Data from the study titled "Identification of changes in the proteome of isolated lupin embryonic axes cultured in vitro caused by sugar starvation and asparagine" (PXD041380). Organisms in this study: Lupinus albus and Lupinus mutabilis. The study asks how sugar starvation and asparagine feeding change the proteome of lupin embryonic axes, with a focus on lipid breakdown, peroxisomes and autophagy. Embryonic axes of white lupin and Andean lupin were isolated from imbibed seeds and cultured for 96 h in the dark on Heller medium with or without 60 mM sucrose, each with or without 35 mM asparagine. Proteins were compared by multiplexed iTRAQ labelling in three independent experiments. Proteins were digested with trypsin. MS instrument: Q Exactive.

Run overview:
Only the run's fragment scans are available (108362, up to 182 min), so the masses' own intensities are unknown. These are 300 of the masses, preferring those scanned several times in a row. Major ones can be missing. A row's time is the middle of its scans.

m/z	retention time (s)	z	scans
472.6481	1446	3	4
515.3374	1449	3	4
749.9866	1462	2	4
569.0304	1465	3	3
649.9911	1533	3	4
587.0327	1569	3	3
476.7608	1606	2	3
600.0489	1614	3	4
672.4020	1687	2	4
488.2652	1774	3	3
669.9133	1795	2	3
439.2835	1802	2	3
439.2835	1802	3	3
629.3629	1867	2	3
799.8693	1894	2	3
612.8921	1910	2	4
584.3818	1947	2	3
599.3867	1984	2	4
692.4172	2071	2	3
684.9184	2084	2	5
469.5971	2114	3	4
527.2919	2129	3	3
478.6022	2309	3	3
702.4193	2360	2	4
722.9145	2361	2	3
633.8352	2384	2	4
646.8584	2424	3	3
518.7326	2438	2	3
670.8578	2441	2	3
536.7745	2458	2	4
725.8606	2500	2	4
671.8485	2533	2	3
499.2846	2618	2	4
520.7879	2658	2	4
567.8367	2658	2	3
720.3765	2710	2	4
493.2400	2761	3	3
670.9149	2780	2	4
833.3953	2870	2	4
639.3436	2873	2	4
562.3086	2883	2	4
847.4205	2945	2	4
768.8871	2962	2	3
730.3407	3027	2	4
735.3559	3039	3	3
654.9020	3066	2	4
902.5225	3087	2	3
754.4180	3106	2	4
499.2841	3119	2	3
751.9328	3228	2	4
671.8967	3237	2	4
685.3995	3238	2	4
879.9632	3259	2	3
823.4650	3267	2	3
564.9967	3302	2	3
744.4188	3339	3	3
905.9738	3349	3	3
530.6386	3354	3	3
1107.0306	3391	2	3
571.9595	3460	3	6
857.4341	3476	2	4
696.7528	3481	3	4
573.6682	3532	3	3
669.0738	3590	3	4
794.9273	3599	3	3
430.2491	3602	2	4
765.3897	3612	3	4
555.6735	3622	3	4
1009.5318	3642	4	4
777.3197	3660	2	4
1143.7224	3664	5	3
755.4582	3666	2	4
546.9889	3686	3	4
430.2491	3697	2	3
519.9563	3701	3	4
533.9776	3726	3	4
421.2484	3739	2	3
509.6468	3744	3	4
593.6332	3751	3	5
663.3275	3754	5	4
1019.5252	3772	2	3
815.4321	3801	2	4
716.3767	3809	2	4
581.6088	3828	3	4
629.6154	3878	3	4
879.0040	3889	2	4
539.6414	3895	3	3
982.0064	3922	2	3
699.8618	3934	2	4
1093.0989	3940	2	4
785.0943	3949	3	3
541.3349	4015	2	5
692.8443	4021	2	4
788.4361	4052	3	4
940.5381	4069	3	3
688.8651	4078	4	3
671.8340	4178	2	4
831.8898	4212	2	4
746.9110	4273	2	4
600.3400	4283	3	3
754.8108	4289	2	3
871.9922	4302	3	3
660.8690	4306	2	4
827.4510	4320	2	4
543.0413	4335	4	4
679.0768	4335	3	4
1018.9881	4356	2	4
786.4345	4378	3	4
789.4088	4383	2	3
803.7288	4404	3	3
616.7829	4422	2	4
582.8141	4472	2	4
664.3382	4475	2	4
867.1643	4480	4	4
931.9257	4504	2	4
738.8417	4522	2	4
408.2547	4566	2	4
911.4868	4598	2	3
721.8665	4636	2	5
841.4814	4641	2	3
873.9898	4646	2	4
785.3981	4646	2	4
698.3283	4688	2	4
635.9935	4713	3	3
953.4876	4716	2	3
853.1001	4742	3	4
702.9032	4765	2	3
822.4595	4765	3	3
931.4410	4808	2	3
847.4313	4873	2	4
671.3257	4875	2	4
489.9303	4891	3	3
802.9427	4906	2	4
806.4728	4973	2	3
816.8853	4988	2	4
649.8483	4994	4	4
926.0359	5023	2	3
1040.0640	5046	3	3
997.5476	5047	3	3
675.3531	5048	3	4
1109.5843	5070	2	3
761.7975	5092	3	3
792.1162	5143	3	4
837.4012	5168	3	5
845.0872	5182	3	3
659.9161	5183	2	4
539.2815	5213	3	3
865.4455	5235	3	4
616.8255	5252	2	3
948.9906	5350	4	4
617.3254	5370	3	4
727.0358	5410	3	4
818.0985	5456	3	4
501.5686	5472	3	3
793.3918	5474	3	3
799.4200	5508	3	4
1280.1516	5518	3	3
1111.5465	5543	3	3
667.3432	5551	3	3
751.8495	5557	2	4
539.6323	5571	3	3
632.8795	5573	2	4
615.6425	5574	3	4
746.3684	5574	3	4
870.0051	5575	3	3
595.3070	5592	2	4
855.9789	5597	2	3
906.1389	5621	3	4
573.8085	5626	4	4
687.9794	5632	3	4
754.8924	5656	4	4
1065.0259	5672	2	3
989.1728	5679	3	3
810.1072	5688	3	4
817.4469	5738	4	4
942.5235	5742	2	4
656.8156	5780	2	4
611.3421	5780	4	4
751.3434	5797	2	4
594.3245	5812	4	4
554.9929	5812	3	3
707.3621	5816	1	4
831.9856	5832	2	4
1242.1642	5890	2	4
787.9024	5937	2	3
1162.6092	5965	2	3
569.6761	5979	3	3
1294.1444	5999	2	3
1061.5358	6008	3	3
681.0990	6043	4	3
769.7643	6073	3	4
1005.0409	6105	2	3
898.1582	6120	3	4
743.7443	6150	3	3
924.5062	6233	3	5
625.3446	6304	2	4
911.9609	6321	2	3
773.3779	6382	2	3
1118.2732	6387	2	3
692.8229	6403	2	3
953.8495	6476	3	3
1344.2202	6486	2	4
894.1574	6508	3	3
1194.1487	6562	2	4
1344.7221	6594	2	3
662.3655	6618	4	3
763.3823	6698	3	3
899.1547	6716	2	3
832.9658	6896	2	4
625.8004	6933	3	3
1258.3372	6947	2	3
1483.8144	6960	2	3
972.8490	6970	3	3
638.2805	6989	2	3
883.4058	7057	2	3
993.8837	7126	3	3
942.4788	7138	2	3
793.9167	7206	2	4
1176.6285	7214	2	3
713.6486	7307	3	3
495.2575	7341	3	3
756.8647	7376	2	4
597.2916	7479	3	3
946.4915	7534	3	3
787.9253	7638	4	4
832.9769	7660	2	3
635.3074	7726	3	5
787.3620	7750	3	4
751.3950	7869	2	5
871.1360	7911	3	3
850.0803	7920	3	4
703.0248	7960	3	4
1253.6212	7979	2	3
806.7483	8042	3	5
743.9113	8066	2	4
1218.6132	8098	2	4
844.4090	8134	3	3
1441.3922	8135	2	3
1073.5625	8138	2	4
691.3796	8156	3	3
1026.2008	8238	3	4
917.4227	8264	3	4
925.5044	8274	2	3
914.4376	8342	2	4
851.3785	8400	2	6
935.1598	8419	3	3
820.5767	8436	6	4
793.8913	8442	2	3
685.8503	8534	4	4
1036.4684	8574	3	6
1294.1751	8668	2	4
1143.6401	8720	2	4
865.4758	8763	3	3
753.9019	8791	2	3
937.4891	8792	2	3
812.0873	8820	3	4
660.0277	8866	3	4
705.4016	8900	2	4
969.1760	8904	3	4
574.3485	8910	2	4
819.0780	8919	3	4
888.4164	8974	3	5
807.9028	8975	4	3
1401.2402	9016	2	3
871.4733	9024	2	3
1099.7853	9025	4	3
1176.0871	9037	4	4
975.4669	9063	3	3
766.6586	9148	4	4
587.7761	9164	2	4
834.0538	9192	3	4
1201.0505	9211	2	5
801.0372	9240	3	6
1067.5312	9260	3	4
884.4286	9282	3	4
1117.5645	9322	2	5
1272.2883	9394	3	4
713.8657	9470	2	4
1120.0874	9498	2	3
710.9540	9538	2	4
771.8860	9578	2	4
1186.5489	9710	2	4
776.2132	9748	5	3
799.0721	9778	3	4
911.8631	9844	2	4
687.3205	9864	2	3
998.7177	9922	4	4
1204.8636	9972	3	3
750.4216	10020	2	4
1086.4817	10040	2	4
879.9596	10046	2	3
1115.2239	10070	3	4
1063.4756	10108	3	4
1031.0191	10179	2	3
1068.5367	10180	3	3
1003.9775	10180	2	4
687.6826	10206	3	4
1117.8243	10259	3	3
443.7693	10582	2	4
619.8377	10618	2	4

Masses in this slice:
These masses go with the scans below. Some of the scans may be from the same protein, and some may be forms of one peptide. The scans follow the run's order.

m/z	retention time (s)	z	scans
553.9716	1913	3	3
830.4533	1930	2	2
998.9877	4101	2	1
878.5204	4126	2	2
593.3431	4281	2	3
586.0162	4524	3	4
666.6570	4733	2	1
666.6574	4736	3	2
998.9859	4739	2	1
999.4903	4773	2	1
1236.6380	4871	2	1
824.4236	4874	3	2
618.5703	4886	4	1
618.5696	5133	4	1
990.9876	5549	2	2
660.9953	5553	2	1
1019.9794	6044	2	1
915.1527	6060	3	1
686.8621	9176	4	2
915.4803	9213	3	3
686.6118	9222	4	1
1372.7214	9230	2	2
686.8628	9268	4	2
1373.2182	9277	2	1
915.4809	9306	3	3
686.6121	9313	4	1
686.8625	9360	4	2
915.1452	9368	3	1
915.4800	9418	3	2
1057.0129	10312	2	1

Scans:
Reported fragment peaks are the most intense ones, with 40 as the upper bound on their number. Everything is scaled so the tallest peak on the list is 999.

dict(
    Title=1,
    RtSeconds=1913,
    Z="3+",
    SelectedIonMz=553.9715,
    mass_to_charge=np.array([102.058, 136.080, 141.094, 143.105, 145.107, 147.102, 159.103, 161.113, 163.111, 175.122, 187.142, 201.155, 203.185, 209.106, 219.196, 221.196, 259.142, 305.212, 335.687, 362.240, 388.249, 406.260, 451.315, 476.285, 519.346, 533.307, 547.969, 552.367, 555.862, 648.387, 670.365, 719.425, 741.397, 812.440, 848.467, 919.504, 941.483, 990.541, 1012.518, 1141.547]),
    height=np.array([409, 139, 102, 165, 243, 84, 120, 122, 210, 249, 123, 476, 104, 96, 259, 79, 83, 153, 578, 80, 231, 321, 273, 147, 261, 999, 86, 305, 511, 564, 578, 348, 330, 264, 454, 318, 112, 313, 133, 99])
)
Peaks accounted for: 175.122 is y1 +R, 476.285 is y4 +TVT, 533.307 is y5 +G, 670.365 is y6 +H, 335.687 is y6++, 741.397 is y7 +A, 812.440 is y8 +A, 941.483 is y9 +E, 1012.518 is y10 +A, 406.260 is b1 +(itraq8)-T, 519.346 is b2 +I, 648.387 is b3 +E, 719.425 is b4 +A, 848.467 is b5 +E, 919.504 is b6 +A, 990.541 is b7 +A, 259.142 is y2-NH3, 547.969 is parent-H2O+++, 305.212 is tag ion
Potential peptides:
1. (itraq8)-TIEAEAAHGTVTR	fair
2. (itraq8)-TLEAEAAHGTVTR	speculative
Leucine and isoleucine cannot be told apart here.
From: Isocitrate dehydrogenase [NADP] (LaICDH1;2, Q7Y0W8, Lupinus albus)

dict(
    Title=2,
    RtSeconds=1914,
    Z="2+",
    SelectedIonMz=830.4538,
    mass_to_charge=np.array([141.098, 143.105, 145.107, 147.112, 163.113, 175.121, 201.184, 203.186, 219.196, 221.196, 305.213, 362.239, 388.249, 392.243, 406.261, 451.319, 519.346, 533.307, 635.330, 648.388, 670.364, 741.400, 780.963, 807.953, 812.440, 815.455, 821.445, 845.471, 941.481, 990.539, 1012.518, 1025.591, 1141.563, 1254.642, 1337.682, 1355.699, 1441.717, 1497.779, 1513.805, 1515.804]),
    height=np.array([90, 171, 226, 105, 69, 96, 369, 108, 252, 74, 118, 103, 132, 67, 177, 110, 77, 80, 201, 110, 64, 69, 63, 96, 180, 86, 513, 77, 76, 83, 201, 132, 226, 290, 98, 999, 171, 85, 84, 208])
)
Peaks accounted for: 175.121 is y1 +R, 533.307 is y5, 670.364 is y6 +H, 741.400 is y7 +A, 812.440 is y8 +A, 941.481 is y9 +E, 1012.518 is y10 +A, 1141.563 is y11 +E, 1254.642 is y12 +I, 406.261 is b1 +(itraq8)-T, 519.346 is b2 +I, 648.388 is b3 +E, 990.539 is b7, 821.445 is parent-H2O++, 305.213 is tag ion
Potential peptides:
1. (itraq8)-TIEAEAAHGTVTR	fair
2. (itraq8)-TLEAEAAHGTVTR	speculative
Leucine and isoleucine cannot be told apart here.
From: Isocitrate dehydrogenase [NADP] (LaICDH1;2, Q7Y0W8, Lupinus albus)

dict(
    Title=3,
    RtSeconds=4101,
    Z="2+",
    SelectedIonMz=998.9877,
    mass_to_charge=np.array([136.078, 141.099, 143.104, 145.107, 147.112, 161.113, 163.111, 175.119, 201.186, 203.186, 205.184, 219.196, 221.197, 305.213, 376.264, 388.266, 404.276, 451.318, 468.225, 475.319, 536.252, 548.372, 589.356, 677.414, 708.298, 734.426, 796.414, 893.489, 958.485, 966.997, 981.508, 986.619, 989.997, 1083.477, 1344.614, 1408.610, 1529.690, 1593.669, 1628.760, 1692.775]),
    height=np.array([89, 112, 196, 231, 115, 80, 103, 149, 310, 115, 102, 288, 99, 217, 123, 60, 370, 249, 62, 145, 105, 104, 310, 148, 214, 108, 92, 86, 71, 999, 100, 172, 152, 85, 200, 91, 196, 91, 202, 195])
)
Peaks accounted for: 175.119 is y1 +R, 536.252 is y4 +EMT, 708.298 is y6 +GD, 1408.610 is y12, 1593.669 is y14 +AN, 404.276 is b1 +(itraq8)-V, 475.319 is b2 +A, 589.356 is b3 +N, 1344.614 is y12-CH4SO, 1529.690 is y14-CH4SO, 305.213 is tag ion
Potential peptides:
1. (itraq8)-VANPIVEM(ox)DGDEMTR	good
From: Isocitrate dehydrogenase [NADP] (LaICDH1;2, Q7Y0W8, Lupinus albus)

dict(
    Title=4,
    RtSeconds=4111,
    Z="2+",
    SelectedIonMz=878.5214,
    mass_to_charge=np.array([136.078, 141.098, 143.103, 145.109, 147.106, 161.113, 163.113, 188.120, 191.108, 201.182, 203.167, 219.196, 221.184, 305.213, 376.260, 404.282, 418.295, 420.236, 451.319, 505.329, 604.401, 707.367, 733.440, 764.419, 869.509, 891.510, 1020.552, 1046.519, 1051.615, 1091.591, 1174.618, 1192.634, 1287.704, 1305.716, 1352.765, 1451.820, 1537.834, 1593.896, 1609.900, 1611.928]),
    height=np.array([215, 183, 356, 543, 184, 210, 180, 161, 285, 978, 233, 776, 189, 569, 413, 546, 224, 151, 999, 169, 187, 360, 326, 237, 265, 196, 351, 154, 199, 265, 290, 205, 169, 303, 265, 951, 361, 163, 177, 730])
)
Peaks accounted for: 451.319 is y1 +K(itraq8), 1352.765 is y10, 404.282 is b1 +(itraq8)-V, 505.329 is b2 +T, 604.401 is b3 +V, 733.440 is b4 +E, 891.510 is b6 +SA, 1020.552 is b7 +E, 1091.591 is b8 +A, 1192.634 is b9 +T, 1305.716 is b10 +L, 1174.618 is b9-H2O, 1287.704 is b10-H2O, 869.509 is parent-H2O++, 305.213 is tag ion
Potential peptides:
1. (itraq8)-VTVESAEATLK(itraq8)	firm
From: Isocitrate dehydrogenase [NADP] (LaICDH1;2, Q7Y0W8, Lupinus albus)

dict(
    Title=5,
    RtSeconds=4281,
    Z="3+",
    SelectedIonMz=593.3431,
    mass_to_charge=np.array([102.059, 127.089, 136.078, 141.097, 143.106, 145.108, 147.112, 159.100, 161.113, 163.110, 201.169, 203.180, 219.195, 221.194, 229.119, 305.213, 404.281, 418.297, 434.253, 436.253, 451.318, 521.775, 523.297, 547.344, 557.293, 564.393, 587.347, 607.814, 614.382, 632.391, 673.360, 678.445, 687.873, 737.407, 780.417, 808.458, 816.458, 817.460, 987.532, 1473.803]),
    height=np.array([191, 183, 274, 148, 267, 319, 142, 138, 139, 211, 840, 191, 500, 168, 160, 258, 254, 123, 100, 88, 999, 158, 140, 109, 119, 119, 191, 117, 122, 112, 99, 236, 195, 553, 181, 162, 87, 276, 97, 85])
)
Peaks accounted for: 451.318 is y1 +K(itraq8), 523.297 is y7++, 687.873 is y10++ +TVE, 404.281 is b1 +(itraq8)-V, 305.213 is tag ion
Potential peptides:
1. (itraq8)-VTVESAEATLK(itraq8) with a sodium ion in place of a proton (+21.982 Da); the site is not settled	speculative
2. (itraq8)-LSLDHDQTLK(itraq8)	speculative
Different peptides fit this precursor.
From: Isocitrate dehydrogenase [NADP] (LaICDH1;2, Q7Y0W8, Lupinus albus), if the peptide is right

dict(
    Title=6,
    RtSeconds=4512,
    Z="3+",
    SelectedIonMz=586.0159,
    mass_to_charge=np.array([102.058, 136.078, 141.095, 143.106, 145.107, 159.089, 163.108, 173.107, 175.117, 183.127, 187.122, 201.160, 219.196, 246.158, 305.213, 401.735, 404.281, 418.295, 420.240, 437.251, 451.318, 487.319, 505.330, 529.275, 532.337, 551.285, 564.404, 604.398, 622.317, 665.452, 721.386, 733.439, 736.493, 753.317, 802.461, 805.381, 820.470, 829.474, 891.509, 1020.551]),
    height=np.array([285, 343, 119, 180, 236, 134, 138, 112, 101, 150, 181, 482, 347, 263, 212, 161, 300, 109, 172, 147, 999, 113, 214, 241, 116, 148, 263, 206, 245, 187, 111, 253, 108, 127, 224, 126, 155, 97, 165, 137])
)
The same neutral mass as scan 4, at another charge, but 7 min later. Recurring here: that scan's b1, b2, b3, b4, b6, b7 and y1.
Peaks accounted for: 451.318 is y1 +K(itraq8), 564.404 is y2 +L, 665.452 is y3 +T, 736.493 is y4 +A, 404.281 is b1 +(itraq8)-V, 505.330 is b2 +T, 604.398 is b3 +V, 733.439 is b4 +E, 820.470 is b5 +S, 891.509 is b6 +A, 1020.551 is b7 +E, 487.319 is b2-H2O, 802.461 is b5-H2O, 305.213 is tag ion
Potential peptides:
1. (itraq8)-VTVESAEATLK(itraq8)	firm
From: Isocitrate dehydrogenase [NADP] (LaICDH1;2, Q7Y0W8, Lupinus albus)

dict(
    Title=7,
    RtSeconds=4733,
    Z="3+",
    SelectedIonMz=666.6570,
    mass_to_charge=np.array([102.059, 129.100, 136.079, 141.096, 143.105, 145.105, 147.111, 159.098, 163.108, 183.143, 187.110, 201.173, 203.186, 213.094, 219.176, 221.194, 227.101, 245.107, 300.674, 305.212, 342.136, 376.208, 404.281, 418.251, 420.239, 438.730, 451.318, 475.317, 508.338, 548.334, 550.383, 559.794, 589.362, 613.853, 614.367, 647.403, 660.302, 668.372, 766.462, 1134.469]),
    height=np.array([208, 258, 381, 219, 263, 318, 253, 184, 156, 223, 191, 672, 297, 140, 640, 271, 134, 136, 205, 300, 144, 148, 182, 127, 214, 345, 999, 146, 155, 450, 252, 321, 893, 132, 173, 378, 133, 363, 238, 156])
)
Peaks accounted for: no ion series assigned
Potential peptides: unassigned

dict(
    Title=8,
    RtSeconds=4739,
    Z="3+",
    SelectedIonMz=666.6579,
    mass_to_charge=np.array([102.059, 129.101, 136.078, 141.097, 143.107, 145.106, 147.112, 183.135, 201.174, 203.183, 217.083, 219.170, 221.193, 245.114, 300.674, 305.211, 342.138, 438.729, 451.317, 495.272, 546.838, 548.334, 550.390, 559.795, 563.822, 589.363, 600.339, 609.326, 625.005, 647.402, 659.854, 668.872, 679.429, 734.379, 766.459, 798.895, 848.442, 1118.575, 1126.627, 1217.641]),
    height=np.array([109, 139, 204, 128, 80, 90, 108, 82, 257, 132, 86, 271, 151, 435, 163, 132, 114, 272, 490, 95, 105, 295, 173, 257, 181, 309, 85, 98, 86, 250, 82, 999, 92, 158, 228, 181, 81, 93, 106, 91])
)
Peaks accounted for: 451.317 is y1 +K(itraq8), 136.078 is immonium Y, 305.211 is tag ion
Potential peptides:
1. (itraq8)-VSQDDYNSC(mmts)NAK(itraq8)	speculative
2. (itraq8)-VANPIVEM(ox)DGDEMTR picked at isotope +1	speculative
3. (itraq8)-VANPIVEMDGDEM(ox)TR picked at isotope +1	speculative

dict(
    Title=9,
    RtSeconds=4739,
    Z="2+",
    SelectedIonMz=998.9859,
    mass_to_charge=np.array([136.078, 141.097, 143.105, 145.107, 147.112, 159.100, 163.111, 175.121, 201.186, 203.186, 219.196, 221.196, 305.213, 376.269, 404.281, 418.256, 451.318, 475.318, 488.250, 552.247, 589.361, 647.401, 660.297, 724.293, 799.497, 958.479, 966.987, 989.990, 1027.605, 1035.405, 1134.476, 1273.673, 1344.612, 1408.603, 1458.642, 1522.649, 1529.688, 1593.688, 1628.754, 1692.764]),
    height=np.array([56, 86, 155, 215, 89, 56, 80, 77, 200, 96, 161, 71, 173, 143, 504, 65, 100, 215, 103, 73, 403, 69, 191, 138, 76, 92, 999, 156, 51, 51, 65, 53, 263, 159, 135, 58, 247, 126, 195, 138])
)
The same precursor as scan 3, but 11 min later. A modification may sit on another residue here, which would move the fragments between the two sites. The peaks in common include scan 3's b1, b2, b3, y1, y12 and y14.
Peaks accounted for: 175.121 is y1 +R, 552.247 is y4 +EM(ox)T, 724.293 is y6 +GD, 1408.603 is y12, 1522.649 is y13 +N, 1593.688 is y14 +A, 404.281 is b1 +(itraq8)-V, 475.318 is b2 +A, 589.361 is b3 +N, 799.497 is b5 +PI, 1027.605 is b7 +VE, 1273.673 is b9 +MD, 660.297 is y6-CH4SO, 1035.405 is y9-CH4SO, 1134.476 is y10-CH4SO, 1344.612 is y12-CH4SO, 1529.688 is y14-CH4SO, 966.987 is parent-CH4SO++, 305.213 is tag ion
Potential peptides:
1. (itraq8)-VANPIVEMDGDEM(ox)TR	firm
From: Isocitrate dehydrogenase [NADP] (LaICDH1;2, Q7Y0W8, Lupinus albus)

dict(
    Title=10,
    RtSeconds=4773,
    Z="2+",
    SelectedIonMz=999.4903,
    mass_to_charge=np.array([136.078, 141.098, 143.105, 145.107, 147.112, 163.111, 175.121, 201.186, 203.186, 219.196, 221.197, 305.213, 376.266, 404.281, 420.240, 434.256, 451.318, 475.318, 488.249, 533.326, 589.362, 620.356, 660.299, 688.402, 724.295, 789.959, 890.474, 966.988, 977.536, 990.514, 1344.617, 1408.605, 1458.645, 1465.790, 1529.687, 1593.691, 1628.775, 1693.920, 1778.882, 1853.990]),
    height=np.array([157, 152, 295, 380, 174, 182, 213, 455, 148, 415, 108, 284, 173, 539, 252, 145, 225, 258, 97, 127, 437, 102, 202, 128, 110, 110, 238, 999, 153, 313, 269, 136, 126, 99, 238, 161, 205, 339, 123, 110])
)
Peaks accounted for: 175.121 is y1 +R, 724.295 is y6, 1408.605 is y12, 1593.691 is y14 +AN, 404.281 is b1 +(itraq8)-V, 475.318 is b2 +A, 589.362 is b3 +N, 488.249 is y4-CH4SO, 660.299 is y6-CH4SO, 1344.617 is y12-CH4SO, 1458.645 is y13-CH4SO, 1529.687 is y14-CH4SO, 966.988 is parent-CH4SO++, 305.213 is tag ion
Potential peptides:
1. (itraq8)-VANPIVEMDGDEM(ox)TR picked at isotope +1	fair
From: Isocitrate dehydrogenase [NADP] (LaICDH1;2, Q7Y0W8, Lupinus albus), if the peptide is right

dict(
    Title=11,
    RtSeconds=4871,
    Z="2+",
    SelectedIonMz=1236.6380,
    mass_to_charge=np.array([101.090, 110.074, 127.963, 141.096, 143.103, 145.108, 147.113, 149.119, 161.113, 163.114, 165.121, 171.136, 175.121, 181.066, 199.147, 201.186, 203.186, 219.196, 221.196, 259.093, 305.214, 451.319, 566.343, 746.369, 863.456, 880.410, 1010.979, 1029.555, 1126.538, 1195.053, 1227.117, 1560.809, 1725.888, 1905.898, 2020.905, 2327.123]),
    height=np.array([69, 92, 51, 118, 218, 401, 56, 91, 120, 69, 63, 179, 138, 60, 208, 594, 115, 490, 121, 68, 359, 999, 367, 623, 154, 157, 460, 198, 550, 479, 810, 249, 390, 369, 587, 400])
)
Peaks accounted for: 451.319 is y1 +K(itraq8), 566.343 is y2 +D, 1725.888 is y12, 863.456 is y12++, 746.369 is b3 +(itraq8)-YYD, 1029.555 is b6 +LGL, 1560.809 is b10, 1905.898 is b13 +ETD, 2020.905 is b14 +D, 1010.979 is b14++, 1227.117 is parent-H2O++, 305.214 is tag ion
Potential peptides:
1. (itraq8)-YYDLGLPYRDETDDK(itraq8) picked at isotope +1	fair
From: Isocitrate dehydrogenase [NADP] (LaICDH1;2, Q7Y0W8, Lupinus albus), if the peptide is right

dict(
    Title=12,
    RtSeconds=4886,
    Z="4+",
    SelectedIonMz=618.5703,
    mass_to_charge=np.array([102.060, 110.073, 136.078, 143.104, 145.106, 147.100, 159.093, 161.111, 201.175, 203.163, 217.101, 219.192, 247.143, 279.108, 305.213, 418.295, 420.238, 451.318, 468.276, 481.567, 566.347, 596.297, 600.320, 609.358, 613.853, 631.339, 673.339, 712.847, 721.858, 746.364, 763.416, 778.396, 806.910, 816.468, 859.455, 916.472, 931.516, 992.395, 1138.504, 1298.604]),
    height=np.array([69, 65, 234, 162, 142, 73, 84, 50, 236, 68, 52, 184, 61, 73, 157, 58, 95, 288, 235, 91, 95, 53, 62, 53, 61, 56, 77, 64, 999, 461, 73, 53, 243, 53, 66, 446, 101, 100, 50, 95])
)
Peaks accounted for: 451.318 is y1 +K(itraq8), 566.347 is y2 +D, 673.339 is y8++, 721.858 is y9++ +P, 481.567 is y9+++, 778.396 is y10++ +L, 806.910 is y11++ +G, 468.276 is b1 +(itraq8)-Y, 631.339 is b2 +Y, 746.364 is b3 +D, 859.455 is b4 +L, 916.472 is b5 +G, 712.847 is y9-H2O++, 136.078 is immonium Y, 305.213 is tag ion
Potential peptides:
1. (itraq8)-YYDLGLPYRDETDDK(itraq8)	firm
From: Isocitrate dehydrogenase [NADP] (LaICDH1;2, Q7Y0W8, Lupinus albus)

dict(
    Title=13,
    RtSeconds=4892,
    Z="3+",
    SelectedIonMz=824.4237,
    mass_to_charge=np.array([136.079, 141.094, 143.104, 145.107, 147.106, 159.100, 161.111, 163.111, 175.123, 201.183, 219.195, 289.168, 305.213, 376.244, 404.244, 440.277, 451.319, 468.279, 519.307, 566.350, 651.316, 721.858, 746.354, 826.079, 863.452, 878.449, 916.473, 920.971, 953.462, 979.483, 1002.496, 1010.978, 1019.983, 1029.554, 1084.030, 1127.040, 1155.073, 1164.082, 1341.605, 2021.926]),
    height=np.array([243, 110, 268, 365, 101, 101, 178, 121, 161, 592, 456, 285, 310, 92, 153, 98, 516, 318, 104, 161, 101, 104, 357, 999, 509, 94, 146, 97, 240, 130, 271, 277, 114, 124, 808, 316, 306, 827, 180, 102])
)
The same neutral mass as scan 12, at another charge and at about the same time. Recurring here: that scan's b1, b5, y1, y2 and y9++.
Peaks accounted for: 451.319 is y1 +K(itraq8), 566.350 is y2 +D, 721.858 is y9++, 863.452 is y12++ +LGL, 920.971 is y13++ +D, 1002.496 is y14++ +Y, 468.279 is b1 +(itraq8)-Y, 916.473 is b5, 1029.554 is b6 +L, 953.462 is b13++, 1010.978 is b14++ +D, 440.277 is a1, 305.213 is tag ion
Potential peptides:
1. (itraq8)-YYDLGLPYRDETDDK(itraq8)	firm
From: Isocitrate dehydrogenase [NADP] (LaICDH1;2, Q7Y0W8, Lupinus albus)

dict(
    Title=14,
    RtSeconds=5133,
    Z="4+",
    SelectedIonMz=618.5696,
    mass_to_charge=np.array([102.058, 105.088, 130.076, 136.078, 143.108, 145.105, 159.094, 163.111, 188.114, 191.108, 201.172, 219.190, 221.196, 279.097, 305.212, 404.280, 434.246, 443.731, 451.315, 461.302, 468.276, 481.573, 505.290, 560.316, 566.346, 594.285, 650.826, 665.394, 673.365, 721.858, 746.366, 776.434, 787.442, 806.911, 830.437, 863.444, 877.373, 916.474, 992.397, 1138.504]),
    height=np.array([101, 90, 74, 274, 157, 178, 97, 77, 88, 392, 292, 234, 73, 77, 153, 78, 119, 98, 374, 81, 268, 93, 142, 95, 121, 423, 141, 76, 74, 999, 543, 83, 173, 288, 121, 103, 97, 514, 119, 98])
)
The same neutral mass as scan 13, at another charge, but 4 min later. Shared peaks include that scan's b1, b5, y1, y2, y9++ and y12++.
Peaks accounted for: 451.315 is y1 +K(itraq8), 566.346 is y2 +D, 721.858 is y9++, 481.573 is y9+++, 806.911 is y11++ +GL, 863.444 is y12++ +L, 468.276 is b1 +(itraq8)-Y, 746.366 is b3 +YD, 916.474 is b5 +LG, 279.097 is internal-YD, 136.078 is immonium Y, 305.212 is tag ion
Potential peptides:
1. (itraq8)-YYDLGLPYRDETDDK(itraq8)	firm
From: Isocitrate dehydrogenase [NADP] (LaICDH1;2, Q7Y0W8, Lupinus albus)

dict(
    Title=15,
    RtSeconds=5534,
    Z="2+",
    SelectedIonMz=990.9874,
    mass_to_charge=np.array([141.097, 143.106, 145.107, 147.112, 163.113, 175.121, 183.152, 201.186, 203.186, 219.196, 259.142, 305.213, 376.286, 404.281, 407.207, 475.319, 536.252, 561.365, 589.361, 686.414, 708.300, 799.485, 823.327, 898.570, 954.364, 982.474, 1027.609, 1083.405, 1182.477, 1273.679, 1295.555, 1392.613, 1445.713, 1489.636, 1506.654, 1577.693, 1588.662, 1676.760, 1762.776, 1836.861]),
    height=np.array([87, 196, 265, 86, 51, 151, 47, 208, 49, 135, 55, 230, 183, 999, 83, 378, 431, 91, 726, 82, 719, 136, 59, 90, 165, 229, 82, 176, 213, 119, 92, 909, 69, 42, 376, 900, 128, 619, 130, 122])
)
Relative to scan 9, the neutral mass is about 16.00 Da lighter. The peaks in common include that scan's b1, b2, b3, b7, b9 and y1. Moved by the same mass: that scan's y4 to 536.252, y6 to 708.300, y12 to 1392.613, y13 to 1506.654, y14 to 1577.693.
Peaks accounted for: 175.121 is y1 +R, 407.207 is y3 +MT, 536.252 is y4 +E, 708.300 is y6 +GD, 823.327 is y7 +D, 954.364 is y8 +M, 1083.405 is y9 +E, 1182.477 is y10 +V, 1295.555 is y11 +I, 1392.613 is y12 +P, 1506.654 is y13 +N, 1577.693 is y14 +A, 404.281 is b1 +(itraq8)-V, 475.319 is b2 +A, 589.361 is b3 +N, 686.414 is b4 +P, 898.570 is b6 +IV, 1027.609 is b7 +E, 1273.679 is b9 +MD, 1445.713 is b11 +GD, 259.142 is y2-NH3, 1489.636 is y13-NH3, 376.286 is a1, 561.365 is a3, 982.474 is parent-NH3++, 305.213 is tag ion
Potential peptides:
1. (itraq8)-VANPIVEMDGDEMTR	firm
From: Isocitrate dehydrogenase [NADP] (LaICDH1;2, Q7Y0W8, Lupinus albus)

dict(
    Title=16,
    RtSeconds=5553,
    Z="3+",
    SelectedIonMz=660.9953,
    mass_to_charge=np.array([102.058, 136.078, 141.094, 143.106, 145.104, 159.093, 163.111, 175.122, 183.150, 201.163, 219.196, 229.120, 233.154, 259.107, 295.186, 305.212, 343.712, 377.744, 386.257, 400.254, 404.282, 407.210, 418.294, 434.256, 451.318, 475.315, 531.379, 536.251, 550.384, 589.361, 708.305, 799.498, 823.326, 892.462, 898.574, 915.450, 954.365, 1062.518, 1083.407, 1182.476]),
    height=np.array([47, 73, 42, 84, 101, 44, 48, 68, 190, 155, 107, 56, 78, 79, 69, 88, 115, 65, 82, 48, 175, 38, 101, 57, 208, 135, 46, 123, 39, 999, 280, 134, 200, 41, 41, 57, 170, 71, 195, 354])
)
Same neutral mass as scan 15, at another charge and at about the same time. Recurring here: scan 15's y1, y3, y4, y6, y7, y8, y9 and y10.
Peaks accounted for: 175.122 is y1 +R, 407.210 is y3 +MT, 536.251 is y4 +E, 708.305 is y6 +GD, 823.326 is y7 +D, 954.365 is y8 +M, 1083.407 is y9 +E, 1182.476 is y10 +V, 404.282 is b1 +(itraq8)-V, 475.315 is b2 +A, 589.361 is b3 +N, 799.498 is b5 +PI, 898.574 is b6 +V, 229.120 is internal-VE, 305.212 is tag ion
Potential peptides:
1. (itraq8)-VANPIVEMDGDEMTR	firm
From: Isocitrate dehydrogenase [NADP] (LaICDH1;2, Q7Y0W8, Lupinus albus)

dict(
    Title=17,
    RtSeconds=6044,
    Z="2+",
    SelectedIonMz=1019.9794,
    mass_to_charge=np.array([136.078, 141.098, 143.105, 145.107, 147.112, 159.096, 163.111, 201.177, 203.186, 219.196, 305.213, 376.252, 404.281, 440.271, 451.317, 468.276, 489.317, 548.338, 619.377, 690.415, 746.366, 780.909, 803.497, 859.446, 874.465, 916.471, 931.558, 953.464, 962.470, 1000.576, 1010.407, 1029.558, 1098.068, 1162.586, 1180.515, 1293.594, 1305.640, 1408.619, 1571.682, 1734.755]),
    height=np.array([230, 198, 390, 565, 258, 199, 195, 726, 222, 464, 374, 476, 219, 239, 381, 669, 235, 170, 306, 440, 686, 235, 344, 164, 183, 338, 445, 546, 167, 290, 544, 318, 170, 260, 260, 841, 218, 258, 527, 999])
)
Against scan 13, this peptide measures about 432.31 Da lighter. The peaks in common include that scan's b1, b5, b6 and b13++.
Peaks accounted for: 1010.407 is y8, 1180.515 is y10 +GL, 1293.594 is y11 +L, 1408.619 is y12 +D, 1571.682 is y13 +Y, 468.276 is b1 +(itraq8)-Y, 746.366 is b3 +YD, 859.446 is b4 +L, 916.471 is b5 +G, 1029.558 is b6 +L, 780.909 is b10++, 953.464 is b13++ +ETD, 136.078 is immonium Y, 305.213 is tag ion
Potential peptides:
1. (itraq8)-YYDLGLPYRDETDD	firm
From: Isocitrate dehydrogenase [NADP] (LaICDH1;2, Q7Y0W8, Lupinus albus)

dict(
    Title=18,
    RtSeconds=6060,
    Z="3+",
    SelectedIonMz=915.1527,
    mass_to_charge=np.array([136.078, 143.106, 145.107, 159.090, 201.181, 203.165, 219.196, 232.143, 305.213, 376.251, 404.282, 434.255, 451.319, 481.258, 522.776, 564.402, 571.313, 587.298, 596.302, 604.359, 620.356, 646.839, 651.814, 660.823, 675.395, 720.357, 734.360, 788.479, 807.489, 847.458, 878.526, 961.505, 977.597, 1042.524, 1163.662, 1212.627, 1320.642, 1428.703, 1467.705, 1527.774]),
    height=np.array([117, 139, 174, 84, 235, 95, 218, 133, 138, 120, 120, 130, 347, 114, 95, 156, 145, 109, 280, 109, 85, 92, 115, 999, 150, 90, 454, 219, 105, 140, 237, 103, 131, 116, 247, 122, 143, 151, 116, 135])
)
Peaks accounted for: 451.319 is y1 +K(itraq8), 564.402 is y2 +L, 807.489 is y4 +NE, 878.526 is y5 +A, 977.597 is y6 +V, 1163.662 is y8 +DA, 434.255 is b1 +(itraq8)-E, 571.313 is b2 +H, 847.458 is b4 +YL, 961.505 is b5 +N, 481.258 is b5++, 596.302 is b7++ +TE, 1320.642 is b8 +E, 660.823 is b8++, 1467.705 is b9 +F, 734.360 is b9++, 522.776 is b6-H2O++, 587.298 is b7-H2O++, 651.814 is b8-H2O++, 136.078 is immonium Y, 305.213 is tag ion
Potential peptides:
1. (itraq8)-EHYLNTEEFIDAVANELK(itraq8)	firm
From: Isocitrate dehydrogenase [NADP] (LaICDH1;2, Q7Y0W8, Lupinus albus)

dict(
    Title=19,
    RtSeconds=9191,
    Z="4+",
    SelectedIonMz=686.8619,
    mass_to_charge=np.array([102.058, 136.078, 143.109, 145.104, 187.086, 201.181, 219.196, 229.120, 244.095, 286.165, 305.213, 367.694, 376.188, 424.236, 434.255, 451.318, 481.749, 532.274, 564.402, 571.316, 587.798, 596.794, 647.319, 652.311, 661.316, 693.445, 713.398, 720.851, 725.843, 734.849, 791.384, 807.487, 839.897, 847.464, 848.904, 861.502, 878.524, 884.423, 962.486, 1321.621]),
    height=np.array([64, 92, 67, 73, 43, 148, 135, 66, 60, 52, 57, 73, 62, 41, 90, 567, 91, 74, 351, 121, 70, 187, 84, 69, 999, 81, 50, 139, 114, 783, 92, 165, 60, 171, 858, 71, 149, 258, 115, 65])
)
Against scan 18, this peptide measures about 0.98 Da heavier. Shared peaks include that scan's b1, b2, b4, y1, y2, y4 and y5. Shifted by that mass, divided by the ion's charge: that scan's b5 to 962.486, b5++ to 481.749, b7++ to 596.794, b8 to 1321.621, b8++ to 661.316.
Peaks accounted for: 451.318 is y1 +K(itraq8), 564.402 is y2 +L, 693.445 is y3 +E, 807.487 is y4 +N, 878.524 is y5 +A, 434.255 is b1 +(itraq8)-E, 571.316 is b2 +H, 367.694 is b3++ +Y, 847.464 is b4 +L, 424.236 is b4++, 962.486 is b5 +N(deam), 481.749 is b5++, 532.274 is b6++ +T, 596.794 is b7++ +E, 1321.621 is b8 +E, 661.316 is b8++, 734.849 is b9++ +F, 791.384 is b10++ +I, 848.904 is b11++ +D, 884.423 is b12++ +A, 861.502 is y5-NH3, 652.311 is b8-H2O++, 725.843 is b9-H2O++, 839.897 is b11-H2O++, 229.120 is internal-LN(deam), 244.095 is internal-NE, 376.188 is internal-FID, 136.078 is immonium Y, 305.213 is tag ion
Potential peptides:
1. (itraq8)-EHYLN(deam)TEEFIDAVANELK(itraq8)	firm
From: Isocitrate dehydrogenase [NADP] (LaICDH1;2, Q7Y0W8, Lupinus albus)

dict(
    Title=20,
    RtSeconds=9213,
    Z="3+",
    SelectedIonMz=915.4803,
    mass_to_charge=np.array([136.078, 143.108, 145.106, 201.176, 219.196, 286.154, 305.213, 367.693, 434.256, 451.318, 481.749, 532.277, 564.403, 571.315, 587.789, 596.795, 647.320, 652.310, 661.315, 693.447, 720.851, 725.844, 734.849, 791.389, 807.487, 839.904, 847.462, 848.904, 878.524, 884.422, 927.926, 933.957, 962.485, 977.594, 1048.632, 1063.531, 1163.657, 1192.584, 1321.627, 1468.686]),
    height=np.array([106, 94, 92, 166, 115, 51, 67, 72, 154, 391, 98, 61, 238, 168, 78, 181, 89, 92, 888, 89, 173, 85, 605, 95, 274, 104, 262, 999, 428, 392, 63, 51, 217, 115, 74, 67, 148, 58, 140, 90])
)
The same neutral mass as scan 19, at another charge and at about the same time. The peaks in common include scan 19's b10++, b11++, b12++, y1, y2, y3, y4 and y5.
Peaks accounted for: 451.318 is y1 +K(itraq8), 564.403 is y2 +L, 693.447 is y3 +E, 807.487 is y4 +N, 878.524 is y5 +A, 977.594 is y6 +V, 1048.632 is y7 +A, 1163.657 is y8 +D, 434.256 is b1 +(itraq8)-E, 571.315 is b2 +H, 367.693 is b3++ +Y, 847.462 is b4 +L, 962.485 is b5 +N(deam), 481.749 is b5++, 1063.531 is b6 +T, 532.277 is b6++, 1192.584 is b7 +E, 596.795 is b7++, 1321.627 is b8 +E, 661.315 is b8++, 1468.686 is b9 +F, 734.849 is b9++, 791.389 is b10++ +I, 848.904 is b11++ +D, 884.422 is b12++ +A, 933.957 is b13++ +V, 587.789 is b7-H2O++, 652.310 is b8-H2O++, 725.844 is b9-H2O++, 839.904 is b11-H2O++, 136.078 is immonium Y, 305.213 is tag ion
Potential peptides:
1. (itraq8)-EHYLN(deam)TEEFIDAVANELK(itraq8)	firm
From: Isocitrate dehydrogenase [NADP] (LaICDH1;2, Q7Y0W8, Lupinus albus)

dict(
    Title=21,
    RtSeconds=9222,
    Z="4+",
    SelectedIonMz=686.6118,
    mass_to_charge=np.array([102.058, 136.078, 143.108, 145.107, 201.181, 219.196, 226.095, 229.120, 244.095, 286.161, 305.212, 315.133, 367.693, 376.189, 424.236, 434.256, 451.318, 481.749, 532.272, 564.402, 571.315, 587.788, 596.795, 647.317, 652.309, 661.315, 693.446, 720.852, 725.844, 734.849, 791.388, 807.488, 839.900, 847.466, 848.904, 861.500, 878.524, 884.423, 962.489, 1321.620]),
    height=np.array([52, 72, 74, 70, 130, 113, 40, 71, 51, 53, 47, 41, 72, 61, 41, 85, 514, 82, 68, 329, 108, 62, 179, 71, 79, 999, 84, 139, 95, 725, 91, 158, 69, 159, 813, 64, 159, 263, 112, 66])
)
Same neutral mass as scan 18, at another charge, but 53 min later. The peaks in common include scan 18's b1, b2, b4, y1, y2, y4 and y5.
Peaks accounted for: 451.318 is y1 +K(itraq8), 564.402 is y2 +L, 693.446 is y3 +E, 807.488 is y4 +N, 878.524 is y5 +A, 434.256 is b1 +(itraq8)-E, 571.315 is b2 +H, 286.161 is b2++, 367.693 is b3++ +Y, 847.466 is b4 +L, 424.236 is b4++, 861.500 is y5-NH3, 587.788 is b7-NH3++, 652.309 is b8-NH3++, 725.844 is b9-NH3++, 839.900 is b11-NH3++, 315.133 is internal-ANE, 376.189 is internal-FID, 136.078 is immonium Y, 305.212 is tag ion
Potential peptides:
1. (itraq8)-EHYLNTEEFIDAVANELK(itraq8)	firm
From: Isocitrate dehydrogenase [NADP] (LaICDH1;2, Q7Y0W8, Lupinus albus)

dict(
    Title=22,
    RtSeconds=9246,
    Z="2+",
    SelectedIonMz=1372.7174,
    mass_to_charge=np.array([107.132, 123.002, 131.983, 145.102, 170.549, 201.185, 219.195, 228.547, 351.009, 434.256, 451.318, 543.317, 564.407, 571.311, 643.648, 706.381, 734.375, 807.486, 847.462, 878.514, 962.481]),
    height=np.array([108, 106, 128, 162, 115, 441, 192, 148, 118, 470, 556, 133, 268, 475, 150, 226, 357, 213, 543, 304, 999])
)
Same neutral mass as scan 20, at another charge. The peaks in common include that scan's b1, b2, b4, b5, y1, y2, y4 and y5.
Peaks accounted for: 451.318 is y1 +K(itraq8), 564.407 is y2 +L, 807.486 is y4 +NE, 878.514 is y5 +A, 434.256 is b1 +(itraq8)-E, 571.311 is b2 +H, 734.375 is b3 +Y, 847.462 is b4 +L, 962.481 is b5 +N(deam), 543.317 is a2, 706.381 is a3
Potential peptides:
1. (itraq8)-EHYLN(deam)TEEFIDAVANELK(itraq8)	fair
2. (itraq8)-EHYLNTEEFIDAVANELK(itraq8) picked at isotope +1	speculative
Either deamidation, or the instrument picked a heavier isotope.
From: Isocitrate dehydrogenase [NADP] (LaICDH1;2, Q7Y0W8, Lupinus albus)

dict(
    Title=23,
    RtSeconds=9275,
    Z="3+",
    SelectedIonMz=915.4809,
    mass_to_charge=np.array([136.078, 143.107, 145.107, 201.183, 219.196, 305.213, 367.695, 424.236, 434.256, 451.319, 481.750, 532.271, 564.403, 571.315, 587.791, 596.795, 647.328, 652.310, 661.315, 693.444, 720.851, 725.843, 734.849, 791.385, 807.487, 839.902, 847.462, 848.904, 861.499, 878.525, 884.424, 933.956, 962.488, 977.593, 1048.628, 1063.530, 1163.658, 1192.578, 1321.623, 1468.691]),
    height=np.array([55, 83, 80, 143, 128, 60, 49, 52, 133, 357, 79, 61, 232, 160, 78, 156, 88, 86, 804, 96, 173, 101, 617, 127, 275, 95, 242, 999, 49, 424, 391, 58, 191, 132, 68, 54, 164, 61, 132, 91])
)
The same precursor as scan 20. The peaks in common include scan 20's y1, y2, y3, y4, y5, y6, y7 and y8.
Peaks accounted for: 451.319 is y1 +K(itraq8), 564.403 is y2 +L, 693.444 is y3 +E, 807.487 is y4 +N, 878.525 is y5 +A, 977.593 is y6 +V, 1048.628 is y7 +A, 1163.658 is y8 +D, 434.256 is b1 +(itraq8)-E, 571.315 is b2 +H, 367.695 is b3++ +Y, 847.462 is b4 +L, 424.236 is b4++, 962.488 is b5 +N(deam), 481.750 is b5++, 1063.530 is b6 +T, 532.271 is b6++, 1192.578 is b7 +E, 596.795 is b7++, 1321.623 is b8 +E, 661.315 is b8++, 1468.691 is b9 +F, 734.849 is b9++, 791.385 is b10++ +I, 848.904 is b11++ +D, 884.424 is b12++ +A, 933.956 is b13++ +V, 861.499 is y5-NH3, 587.791 is b7-H2O++, 652.310 is b8-H2O++, 725.843 is b9-H2O++, 839.902 is b11-H2O++, 136.078 is immonium Y, 305.213 is tag ion
Potential peptides:
1. (itraq8)-EHYLN(deam)TEEFIDAVANELK(itraq8)	firm
From: Isocitrate dehydrogenase [NADP] (LaICDH1;2, Q7Y0W8, Lupinus albus)

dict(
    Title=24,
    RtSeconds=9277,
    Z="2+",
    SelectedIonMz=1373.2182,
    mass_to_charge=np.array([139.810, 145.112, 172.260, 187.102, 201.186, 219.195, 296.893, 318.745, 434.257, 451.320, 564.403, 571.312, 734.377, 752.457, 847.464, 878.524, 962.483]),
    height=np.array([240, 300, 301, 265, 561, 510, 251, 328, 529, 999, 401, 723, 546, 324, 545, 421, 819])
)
Peaks accounted for: 451.320 is y1 +K(itraq8), 564.403 is y2 +L, 878.524 is y5 +ANE, 434.257 is b1 +(itraq8)-E, 571.312 is b2 +H, 734.377 is b3 +Y, 847.464 is b4 +L, 962.483 is b5 +N(deam)
Potential peptides:
1. (itraq8)-EHYLN(deam)TEEFIDAVANELK(itraq8) picked at isotope +1	good
2. (itraq8)-EHYLNTEEFIDAVANELK(itraq8) picked at isotope +2	speculative
Either deamidation, or the instrument picked a heavier isotope.
From: Isocitrate dehydrogenase [NADP] (LaICDH1;2, Q7Y0W8, Lupinus albus)

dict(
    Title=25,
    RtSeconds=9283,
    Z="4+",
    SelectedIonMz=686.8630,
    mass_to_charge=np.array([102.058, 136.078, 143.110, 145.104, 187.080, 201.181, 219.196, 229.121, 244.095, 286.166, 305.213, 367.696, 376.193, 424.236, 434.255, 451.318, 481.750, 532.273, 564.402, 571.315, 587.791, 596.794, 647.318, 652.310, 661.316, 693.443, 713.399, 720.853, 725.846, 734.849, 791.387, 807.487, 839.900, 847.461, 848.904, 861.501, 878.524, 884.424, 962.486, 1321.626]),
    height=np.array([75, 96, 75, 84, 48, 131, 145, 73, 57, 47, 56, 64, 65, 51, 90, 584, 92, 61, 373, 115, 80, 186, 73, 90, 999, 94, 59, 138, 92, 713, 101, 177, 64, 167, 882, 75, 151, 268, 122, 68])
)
The same neutral mass as scan 23, at another charge and at about the same time. The peaks in common include scan 23's b10++, b11++, b12++, y1, y2, y3, y4 and y5.
Peaks accounted for: 451.318 is y1 +K(itraq8), 564.402 is y2 +L, 693.443 is y3 +E, 807.487 is y4 +N, 878.524 is y5 +A, 434.255 is b1 +(itraq8)-E, 571.315 is b2 +H, 367.696 is b3++ +Y, 847.461 is b4 +L, 424.236 is b4++, 962.486 is b5 +N(deam), 481.750 is b5++, 532.273 is b6++ +T, 596.794 is b7++ +E, 1321.626 is b8 +E, 661.316 is b8++, 734.849 is b9++ +F, 791.387 is b10++ +I, 848.904 is b11++ +D, 884.424 is b12++ +A, 861.501 is y5-NH3, 587.791 is b7-H2O++, 652.310 is b8-H2O++, 725.846 is b9-H2O++, 839.900 is b11-H2O++, 229.121 is internal-LN(deam), 244.095 is internal-NE, 136.078 is immonium Y, 305.213 is tag ion
Potential peptides:
1. (itraq8)-EHYLN(deam)TEEFIDAVANELK(itraq8)	firm
From: Isocitrate dehydrogenase [NADP] (LaICDH1;2, Q7Y0W8, Lupinus albus)

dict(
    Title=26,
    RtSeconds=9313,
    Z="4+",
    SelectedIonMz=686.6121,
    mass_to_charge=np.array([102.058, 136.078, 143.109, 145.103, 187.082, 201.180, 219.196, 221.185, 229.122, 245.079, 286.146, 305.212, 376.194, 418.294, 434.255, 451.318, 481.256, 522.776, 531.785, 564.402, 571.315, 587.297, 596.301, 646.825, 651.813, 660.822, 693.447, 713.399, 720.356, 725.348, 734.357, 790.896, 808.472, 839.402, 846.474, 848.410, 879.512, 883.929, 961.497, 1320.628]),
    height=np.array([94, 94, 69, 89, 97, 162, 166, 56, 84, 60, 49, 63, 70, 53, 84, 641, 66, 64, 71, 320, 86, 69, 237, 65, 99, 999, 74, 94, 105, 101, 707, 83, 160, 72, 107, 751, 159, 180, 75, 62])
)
The same precursor as scan 21, but 2 min later. Recurring here: that scan's b1, b2, y1, y2 and y3.
Peaks accounted for: 451.318 is y1 +K(itraq8), 564.402 is y2 +L, 693.447 is y3 +E, 434.255 is b1 +(itraq8)-E, 571.315 is b2 +H, 961.497 is b5 +YLN, 481.256 is b5++, 531.785 is b6++ +T, 596.301 is b7++ +E, 1320.628 is b8 +E, 660.822 is b8++, 734.357 is b9++ +F, 790.896 is b10++ +I, 848.410 is b11++ +D, 883.929 is b12++ +A, 522.776 is b6-H2O++, 587.297 is b7-H2O++, 651.813 is b8-H2O++, 725.348 is b9-H2O++, 839.402 is b11-H2O++, 136.078 is immonium Y, 305.212 is tag ion
Potential peptides:
1. (itraq8)-EHYLNTEEFIDAVANELK(itraq8)	firm
From: Isocitrate dehydrogenase [NADP] (LaICDH1;2, Q7Y0W8, Lupinus albus)

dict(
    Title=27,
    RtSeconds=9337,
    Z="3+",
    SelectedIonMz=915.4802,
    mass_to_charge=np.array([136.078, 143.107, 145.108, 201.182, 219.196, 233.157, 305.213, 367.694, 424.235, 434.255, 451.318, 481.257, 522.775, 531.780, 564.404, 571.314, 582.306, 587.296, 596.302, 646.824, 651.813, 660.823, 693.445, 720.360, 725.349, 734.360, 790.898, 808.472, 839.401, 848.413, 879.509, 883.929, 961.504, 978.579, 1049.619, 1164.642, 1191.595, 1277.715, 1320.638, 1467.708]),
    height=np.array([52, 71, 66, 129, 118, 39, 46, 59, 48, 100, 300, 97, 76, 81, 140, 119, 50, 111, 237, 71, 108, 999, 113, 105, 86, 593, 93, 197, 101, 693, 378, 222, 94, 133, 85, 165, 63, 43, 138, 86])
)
The same neutral mass as scan 19, in a different charge state, but 2 min later. A modification may sit on another residue here, which would move the fragments between the two sites. Shared peaks include scan 19's b1, b2, b3++, b4++, y1, y2 and y3.
Peaks accounted for: 451.318 is y1 +K(itraq8), 564.404 is y2 +L, 693.445 is y3 +E, 808.472 is y4 +N(deam), 879.509 is y5 +A, 978.579 is y6 +V, 1049.619 is y7 +A, 1164.642 is y8 +D, 1277.715 is y9 +I, 434.255 is b1 +(itraq8)-E, 571.314 is b2 +H, 367.694 is b3++ +Y, 424.235 is b4++ +L, 961.504 is b5 +N, 481.257 is b5++, 531.780 is b6++ +T, 1191.595 is b7 +E, 596.302 is b7++, 1320.638 is b8 +E, 660.823 is b8++, 1467.708 is b9 +F, 734.360 is b9++, 790.898 is b10++ +I, 848.413 is b11++ +D, 883.929 is b12++ +A, 522.775 is b6-H2O++, 587.296 is b7-H2O++, 651.813 is b8-H2O++, 725.349 is b9-H2O++, 839.401 is b11-H2O++, 136.078 is immonium Y, 305.213 is tag ion
Potential peptides:
1. (itraq8)-EHYLNTEEFIDAVAN(deam)ELK(itraq8)	firm
From: Isocitrate dehydrogenase [NADP] (LaICDH1;2, Q7Y0W8, Lupinus albus)

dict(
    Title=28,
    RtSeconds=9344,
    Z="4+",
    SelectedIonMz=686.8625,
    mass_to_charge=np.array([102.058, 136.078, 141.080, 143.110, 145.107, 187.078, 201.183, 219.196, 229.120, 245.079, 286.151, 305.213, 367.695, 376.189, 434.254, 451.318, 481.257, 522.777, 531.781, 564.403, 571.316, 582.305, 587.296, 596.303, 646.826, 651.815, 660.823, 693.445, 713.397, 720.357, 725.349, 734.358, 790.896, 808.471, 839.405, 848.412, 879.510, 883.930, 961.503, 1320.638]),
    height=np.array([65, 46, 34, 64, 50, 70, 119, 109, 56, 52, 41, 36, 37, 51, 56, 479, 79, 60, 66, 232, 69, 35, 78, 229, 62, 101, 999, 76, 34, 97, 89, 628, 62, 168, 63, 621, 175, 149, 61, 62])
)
Same neutral mass as scan 23, at another charge. A modification may sit on another residue here, which would move the fragments between the two sites. Shared peaks include scan 23's b1, b2, b3++, y1, y2 and y3.
Peaks accounted for: 451.318 is y1 +K(itraq8), 564.403 is y2 +L, 693.445 is y3 +E, 808.471 is y4 +N(deam), 879.510 is y5 +A, 434.254 is b1 +(itraq8)-E, 571.316 is b2 +H, 367.695 is b3++ +Y, 961.503 is b5 +LN, 481.257 is b5++, 531.781 is b6++ +T, 596.303 is b7++ +E, 1320.638 is b8 +E, 660.823 is b8++, 734.358 is b9++ +F, 790.896 is b10++ +I, 848.412 is b11++ +D, 883.930 is b12++ +A, 522.777 is b6-H2O++, 587.296 is b7-H2O++, 651.815 is b8-H2O++, 725.349 is b9-H2O++, 839.405 is b11-H2O++, 229.120 is internal-ID, 245.079 is internal-N(deam)E, 376.189 is internal-FID, 136.078 is immonium Y, 305.213 is tag ion
Potential peptides:
1. (itraq8)-EHYLNTEEFIDAVAN(deam)ELK(itraq8)	firm
From: Isocitrate dehydrogenase [NADP] (LaICDH1;2, Q7Y0W8, Lupinus albus)

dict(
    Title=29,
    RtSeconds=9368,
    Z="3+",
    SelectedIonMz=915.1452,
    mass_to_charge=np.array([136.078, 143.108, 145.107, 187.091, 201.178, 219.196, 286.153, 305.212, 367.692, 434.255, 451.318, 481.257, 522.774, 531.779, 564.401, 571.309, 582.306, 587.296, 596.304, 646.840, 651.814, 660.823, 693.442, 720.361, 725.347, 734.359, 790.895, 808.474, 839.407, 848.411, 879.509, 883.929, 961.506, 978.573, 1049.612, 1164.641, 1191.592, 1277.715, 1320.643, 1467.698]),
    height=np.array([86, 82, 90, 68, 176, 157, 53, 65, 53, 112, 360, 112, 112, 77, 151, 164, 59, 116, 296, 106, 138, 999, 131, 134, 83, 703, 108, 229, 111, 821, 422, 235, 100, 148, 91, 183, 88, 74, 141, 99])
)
Same neutral mass as scan 21, at another charge, but 2 min later. Shared peaks include scan 21's b1, b2, b3++, y1, y2 and y3.
Peaks accounted for: 451.318 is y1 +K(itraq8), 564.401 is y2 +L, 693.442 is y3 +E, 434.255 is b1 +(itraq8)-E, 571.309 is b2 +H, 367.692 is b3++ +Y, 961.506 is b5 +LN, 481.257 is b5++, 531.779 is b6++ +T, 1191.592 is b7 +E, 596.304 is b7++, 1320.643 is b8 +E, 660.823 is b8++, 1467.698 is b9 +F, 734.359 is b9++, 790.895 is b10++ +I, 848.411 is b11++ +D, 883.929 is b12++ +A, 522.774 is b6-H2O++, 587.296 is b7-H2O++, 651.814 is b8-H2O++, 725.347 is b9-H2O++, 839.407 is b11-H2O++, 136.078 is immonium Y, 305.212 is tag ion
Potential peptides:
1. (itraq8)-EHYLNTEEFIDAVANELK(itraq8)	good
From: Isocitrate dehydrogenase [NADP] (LaICDH1;2, Q7Y0W8, Lupinus albus)

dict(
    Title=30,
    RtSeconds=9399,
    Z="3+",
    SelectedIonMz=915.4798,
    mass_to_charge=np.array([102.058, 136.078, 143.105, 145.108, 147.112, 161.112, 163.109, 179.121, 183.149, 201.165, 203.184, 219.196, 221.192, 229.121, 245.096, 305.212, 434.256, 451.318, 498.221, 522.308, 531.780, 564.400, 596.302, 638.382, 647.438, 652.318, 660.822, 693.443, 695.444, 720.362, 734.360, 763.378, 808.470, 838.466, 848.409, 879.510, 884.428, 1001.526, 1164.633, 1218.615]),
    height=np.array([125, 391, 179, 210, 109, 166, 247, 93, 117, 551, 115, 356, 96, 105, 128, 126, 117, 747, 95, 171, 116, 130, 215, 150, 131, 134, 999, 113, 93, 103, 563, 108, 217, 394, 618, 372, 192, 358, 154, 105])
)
Same neutral mass as scan 19, in a different charge state, but 3 min later. A modification may sit on another residue here, which would move the fragments between the two sites. The peaks in common include that scan's b1, y1, y2 and y3.
Peaks accounted for: 451.318 is y1 +K(itraq8), 564.400 is y2 +L, 693.443 is y3 +E, 808.470 is y4 +N(deam), 879.510 is y5 +A, 1164.633 is y8 +DAV, 434.256 is b1 +(itraq8)-E, 531.780 is b6++, 596.302 is b7++ +E, 660.822 is b8++ +E, 734.360 is b9++ +F, 848.409 is b11++ +ID, 652.318 is b8-NH3++, 136.078 is immonium Y, 305.212 is tag ion
Potential peptides:
1. (itraq8)-EHYLNTEEFIDAVAN(deam)ELK(itraq8)	firm
From: Isocitrate dehydrogenase [NADP] (LaICDH1;2, Q7Y0W8, Lupinus albus)

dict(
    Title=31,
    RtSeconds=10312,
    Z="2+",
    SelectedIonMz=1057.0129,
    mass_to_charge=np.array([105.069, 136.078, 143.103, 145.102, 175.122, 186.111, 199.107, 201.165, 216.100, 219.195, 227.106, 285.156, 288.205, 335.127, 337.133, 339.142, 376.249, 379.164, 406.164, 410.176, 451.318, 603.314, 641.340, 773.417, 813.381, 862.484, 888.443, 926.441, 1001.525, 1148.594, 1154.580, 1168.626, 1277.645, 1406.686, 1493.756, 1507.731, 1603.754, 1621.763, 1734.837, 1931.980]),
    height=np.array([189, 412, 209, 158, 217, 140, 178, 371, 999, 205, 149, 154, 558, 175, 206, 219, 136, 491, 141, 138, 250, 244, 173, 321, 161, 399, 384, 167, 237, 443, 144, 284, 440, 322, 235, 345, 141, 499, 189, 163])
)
Peaks accounted for: 175.122 is y1 +R, 288.205 is y2 +L, 603.314 is y5 +AED, 773.417 is y7 +AV, 888.443 is y8 +D, 1001.525 is y9 +I, 1148.594 is y10 +F, 1277.645 is y11 +E, 1406.686 is y12 +E, 1507.731 is y13 +T, 1621.763 is y14 +N, 1734.837 is y15 +L, 216.100 is b2 +SQ, 379.164 is b3 +Y, 1603.754 is y14-H2O, 406.164 is internal-EEF, 136.078 is immonium Y
Potential peptides:
1. SQYLNTEEFIDAVAEDLR	firm
From: a variant or close relative of Isocitrate dehydrogenase [NADP] (LaICDH1;2, Q7Y0W8, Lupinus albus)

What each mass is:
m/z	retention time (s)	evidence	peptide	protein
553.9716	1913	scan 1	(itraq8)-TIEAEAAHGTVTR (I or L uncertain)	LaICDH1;2
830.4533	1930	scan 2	(itraq8)-TIEAEAAHGTVTR (I or L uncertain)	LaICDH1;2
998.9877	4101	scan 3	(itraq8)-VANPIVEM(ox)DGDEMTR	LaICDH1;2
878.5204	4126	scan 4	(itraq8)-VTVESAEATLK(itraq8)	LaICDH1;2
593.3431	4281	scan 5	(itraq8)-VTVESAEATLK(itraq8) with a sodium ion in place of a proton (+21.982 Da); the site is not settled (only a guess)	LaICDH1;2, if the peptide is right
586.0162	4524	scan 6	(itraq8)-VTVESAEATLK(itraq8)	LaICDH1;2
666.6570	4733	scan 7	unknown	-
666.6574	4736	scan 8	(itraq8)-VSQDDYNSC(mmts)NAK(itraq8) (only a guess)	-
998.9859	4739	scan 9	(itraq8)-VANPIVEMDGDEM(ox)TR	LaICDH1;2
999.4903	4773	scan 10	(itraq8)-VANPIVEMDGDEM(ox)TR picked at isotope +1 (uncertain)	LaICDH1;2, if the peptide is right
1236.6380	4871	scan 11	(itraq8)-YYDLGLPYRDETDDK(itraq8) picked at isotope +1 (uncertain)	LaICDH1;2, if the peptide is right
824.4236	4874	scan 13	(itraq8)-YYDLGLPYRDETDDK(itraq8)	LaICDH1;2
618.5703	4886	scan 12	(itraq8)-YYDLGLPYRDETDDK(itraq8)	LaICDH1;2
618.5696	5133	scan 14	(itraq8)-YYDLGLPYRDETDDK(itraq8)	LaICDH1;2
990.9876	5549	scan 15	(itraq8)-VANPIVEMDGDEMTR	LaICDH1;2
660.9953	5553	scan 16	(itraq8)-VANPIVEMDGDEMTR	LaICDH1;2
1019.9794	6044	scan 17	(itraq8)-YYDLGLPYRDETDD	LaICDH1;2
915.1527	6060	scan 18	(itraq8)-EHYLNTEEFIDAVANELK(itraq8)	LaICDH1;2
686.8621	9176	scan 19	(itraq8)-EHYLN(deam)TEEFIDAVANELK(itraq8)	LaICDH1;2
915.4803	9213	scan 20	(itraq8)-EHYLN(deam)TEEFIDAVANELK(itraq8)	LaICDH1;2
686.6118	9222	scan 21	(itraq8)-EHYLNTEEFIDAVANELK(itraq8)	LaICDH1;2
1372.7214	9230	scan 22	(itraq8)-EHYLN(deam)TEEFIDAVANELK(itraq8) (uncertain)	LaICDH1;2
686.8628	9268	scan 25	(itraq8)-EHYLN(deam)TEEFIDAVANELK(itraq8)	LaICDH1;2
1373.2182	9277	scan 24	(itraq8)-EHYLN(deam)TEEFIDAVANELK(itraq8) picked at isotope +1	LaICDH1;2
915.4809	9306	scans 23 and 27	(itraq8)-EHYLN(deam)TEEFIDAVANELK(itraq8)	LaICDH1;2
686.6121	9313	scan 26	(itraq8)-EHYLNTEEFIDAVANELK(itraq8)	LaICDH1;2
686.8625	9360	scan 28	(itraq8)-EHYLNTEEFIDAVAN(deam)ELK(itraq8)	LaICDH1;2
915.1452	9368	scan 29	(itraq8)-EHYLNTEEFIDAVANELK(itraq8)	LaICDH1;2
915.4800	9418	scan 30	(itraq8)-EHYLNTEEFIDAVAN(deam)ELK(itraq8)	LaICDH1;2
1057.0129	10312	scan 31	SQYLNTEEFIDAVAEDLR	a variant or close relative of LaICDH1;2

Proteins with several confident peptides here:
- Scans 1, 2, 3, 4, 6, 9, 12, 13, 14, 15, 16, 17, 18, 19, 20, 21, 22, 23, 24, 25, 26, 27, 28, 29, 30 and 31: 7 peptides of Isocitrate dehydrogenase [NADP] (LaICDH1;2, Q7Y0W8, Lupinus albus) or of its close relatives. Scans 5, 10 and 11 may belong here too.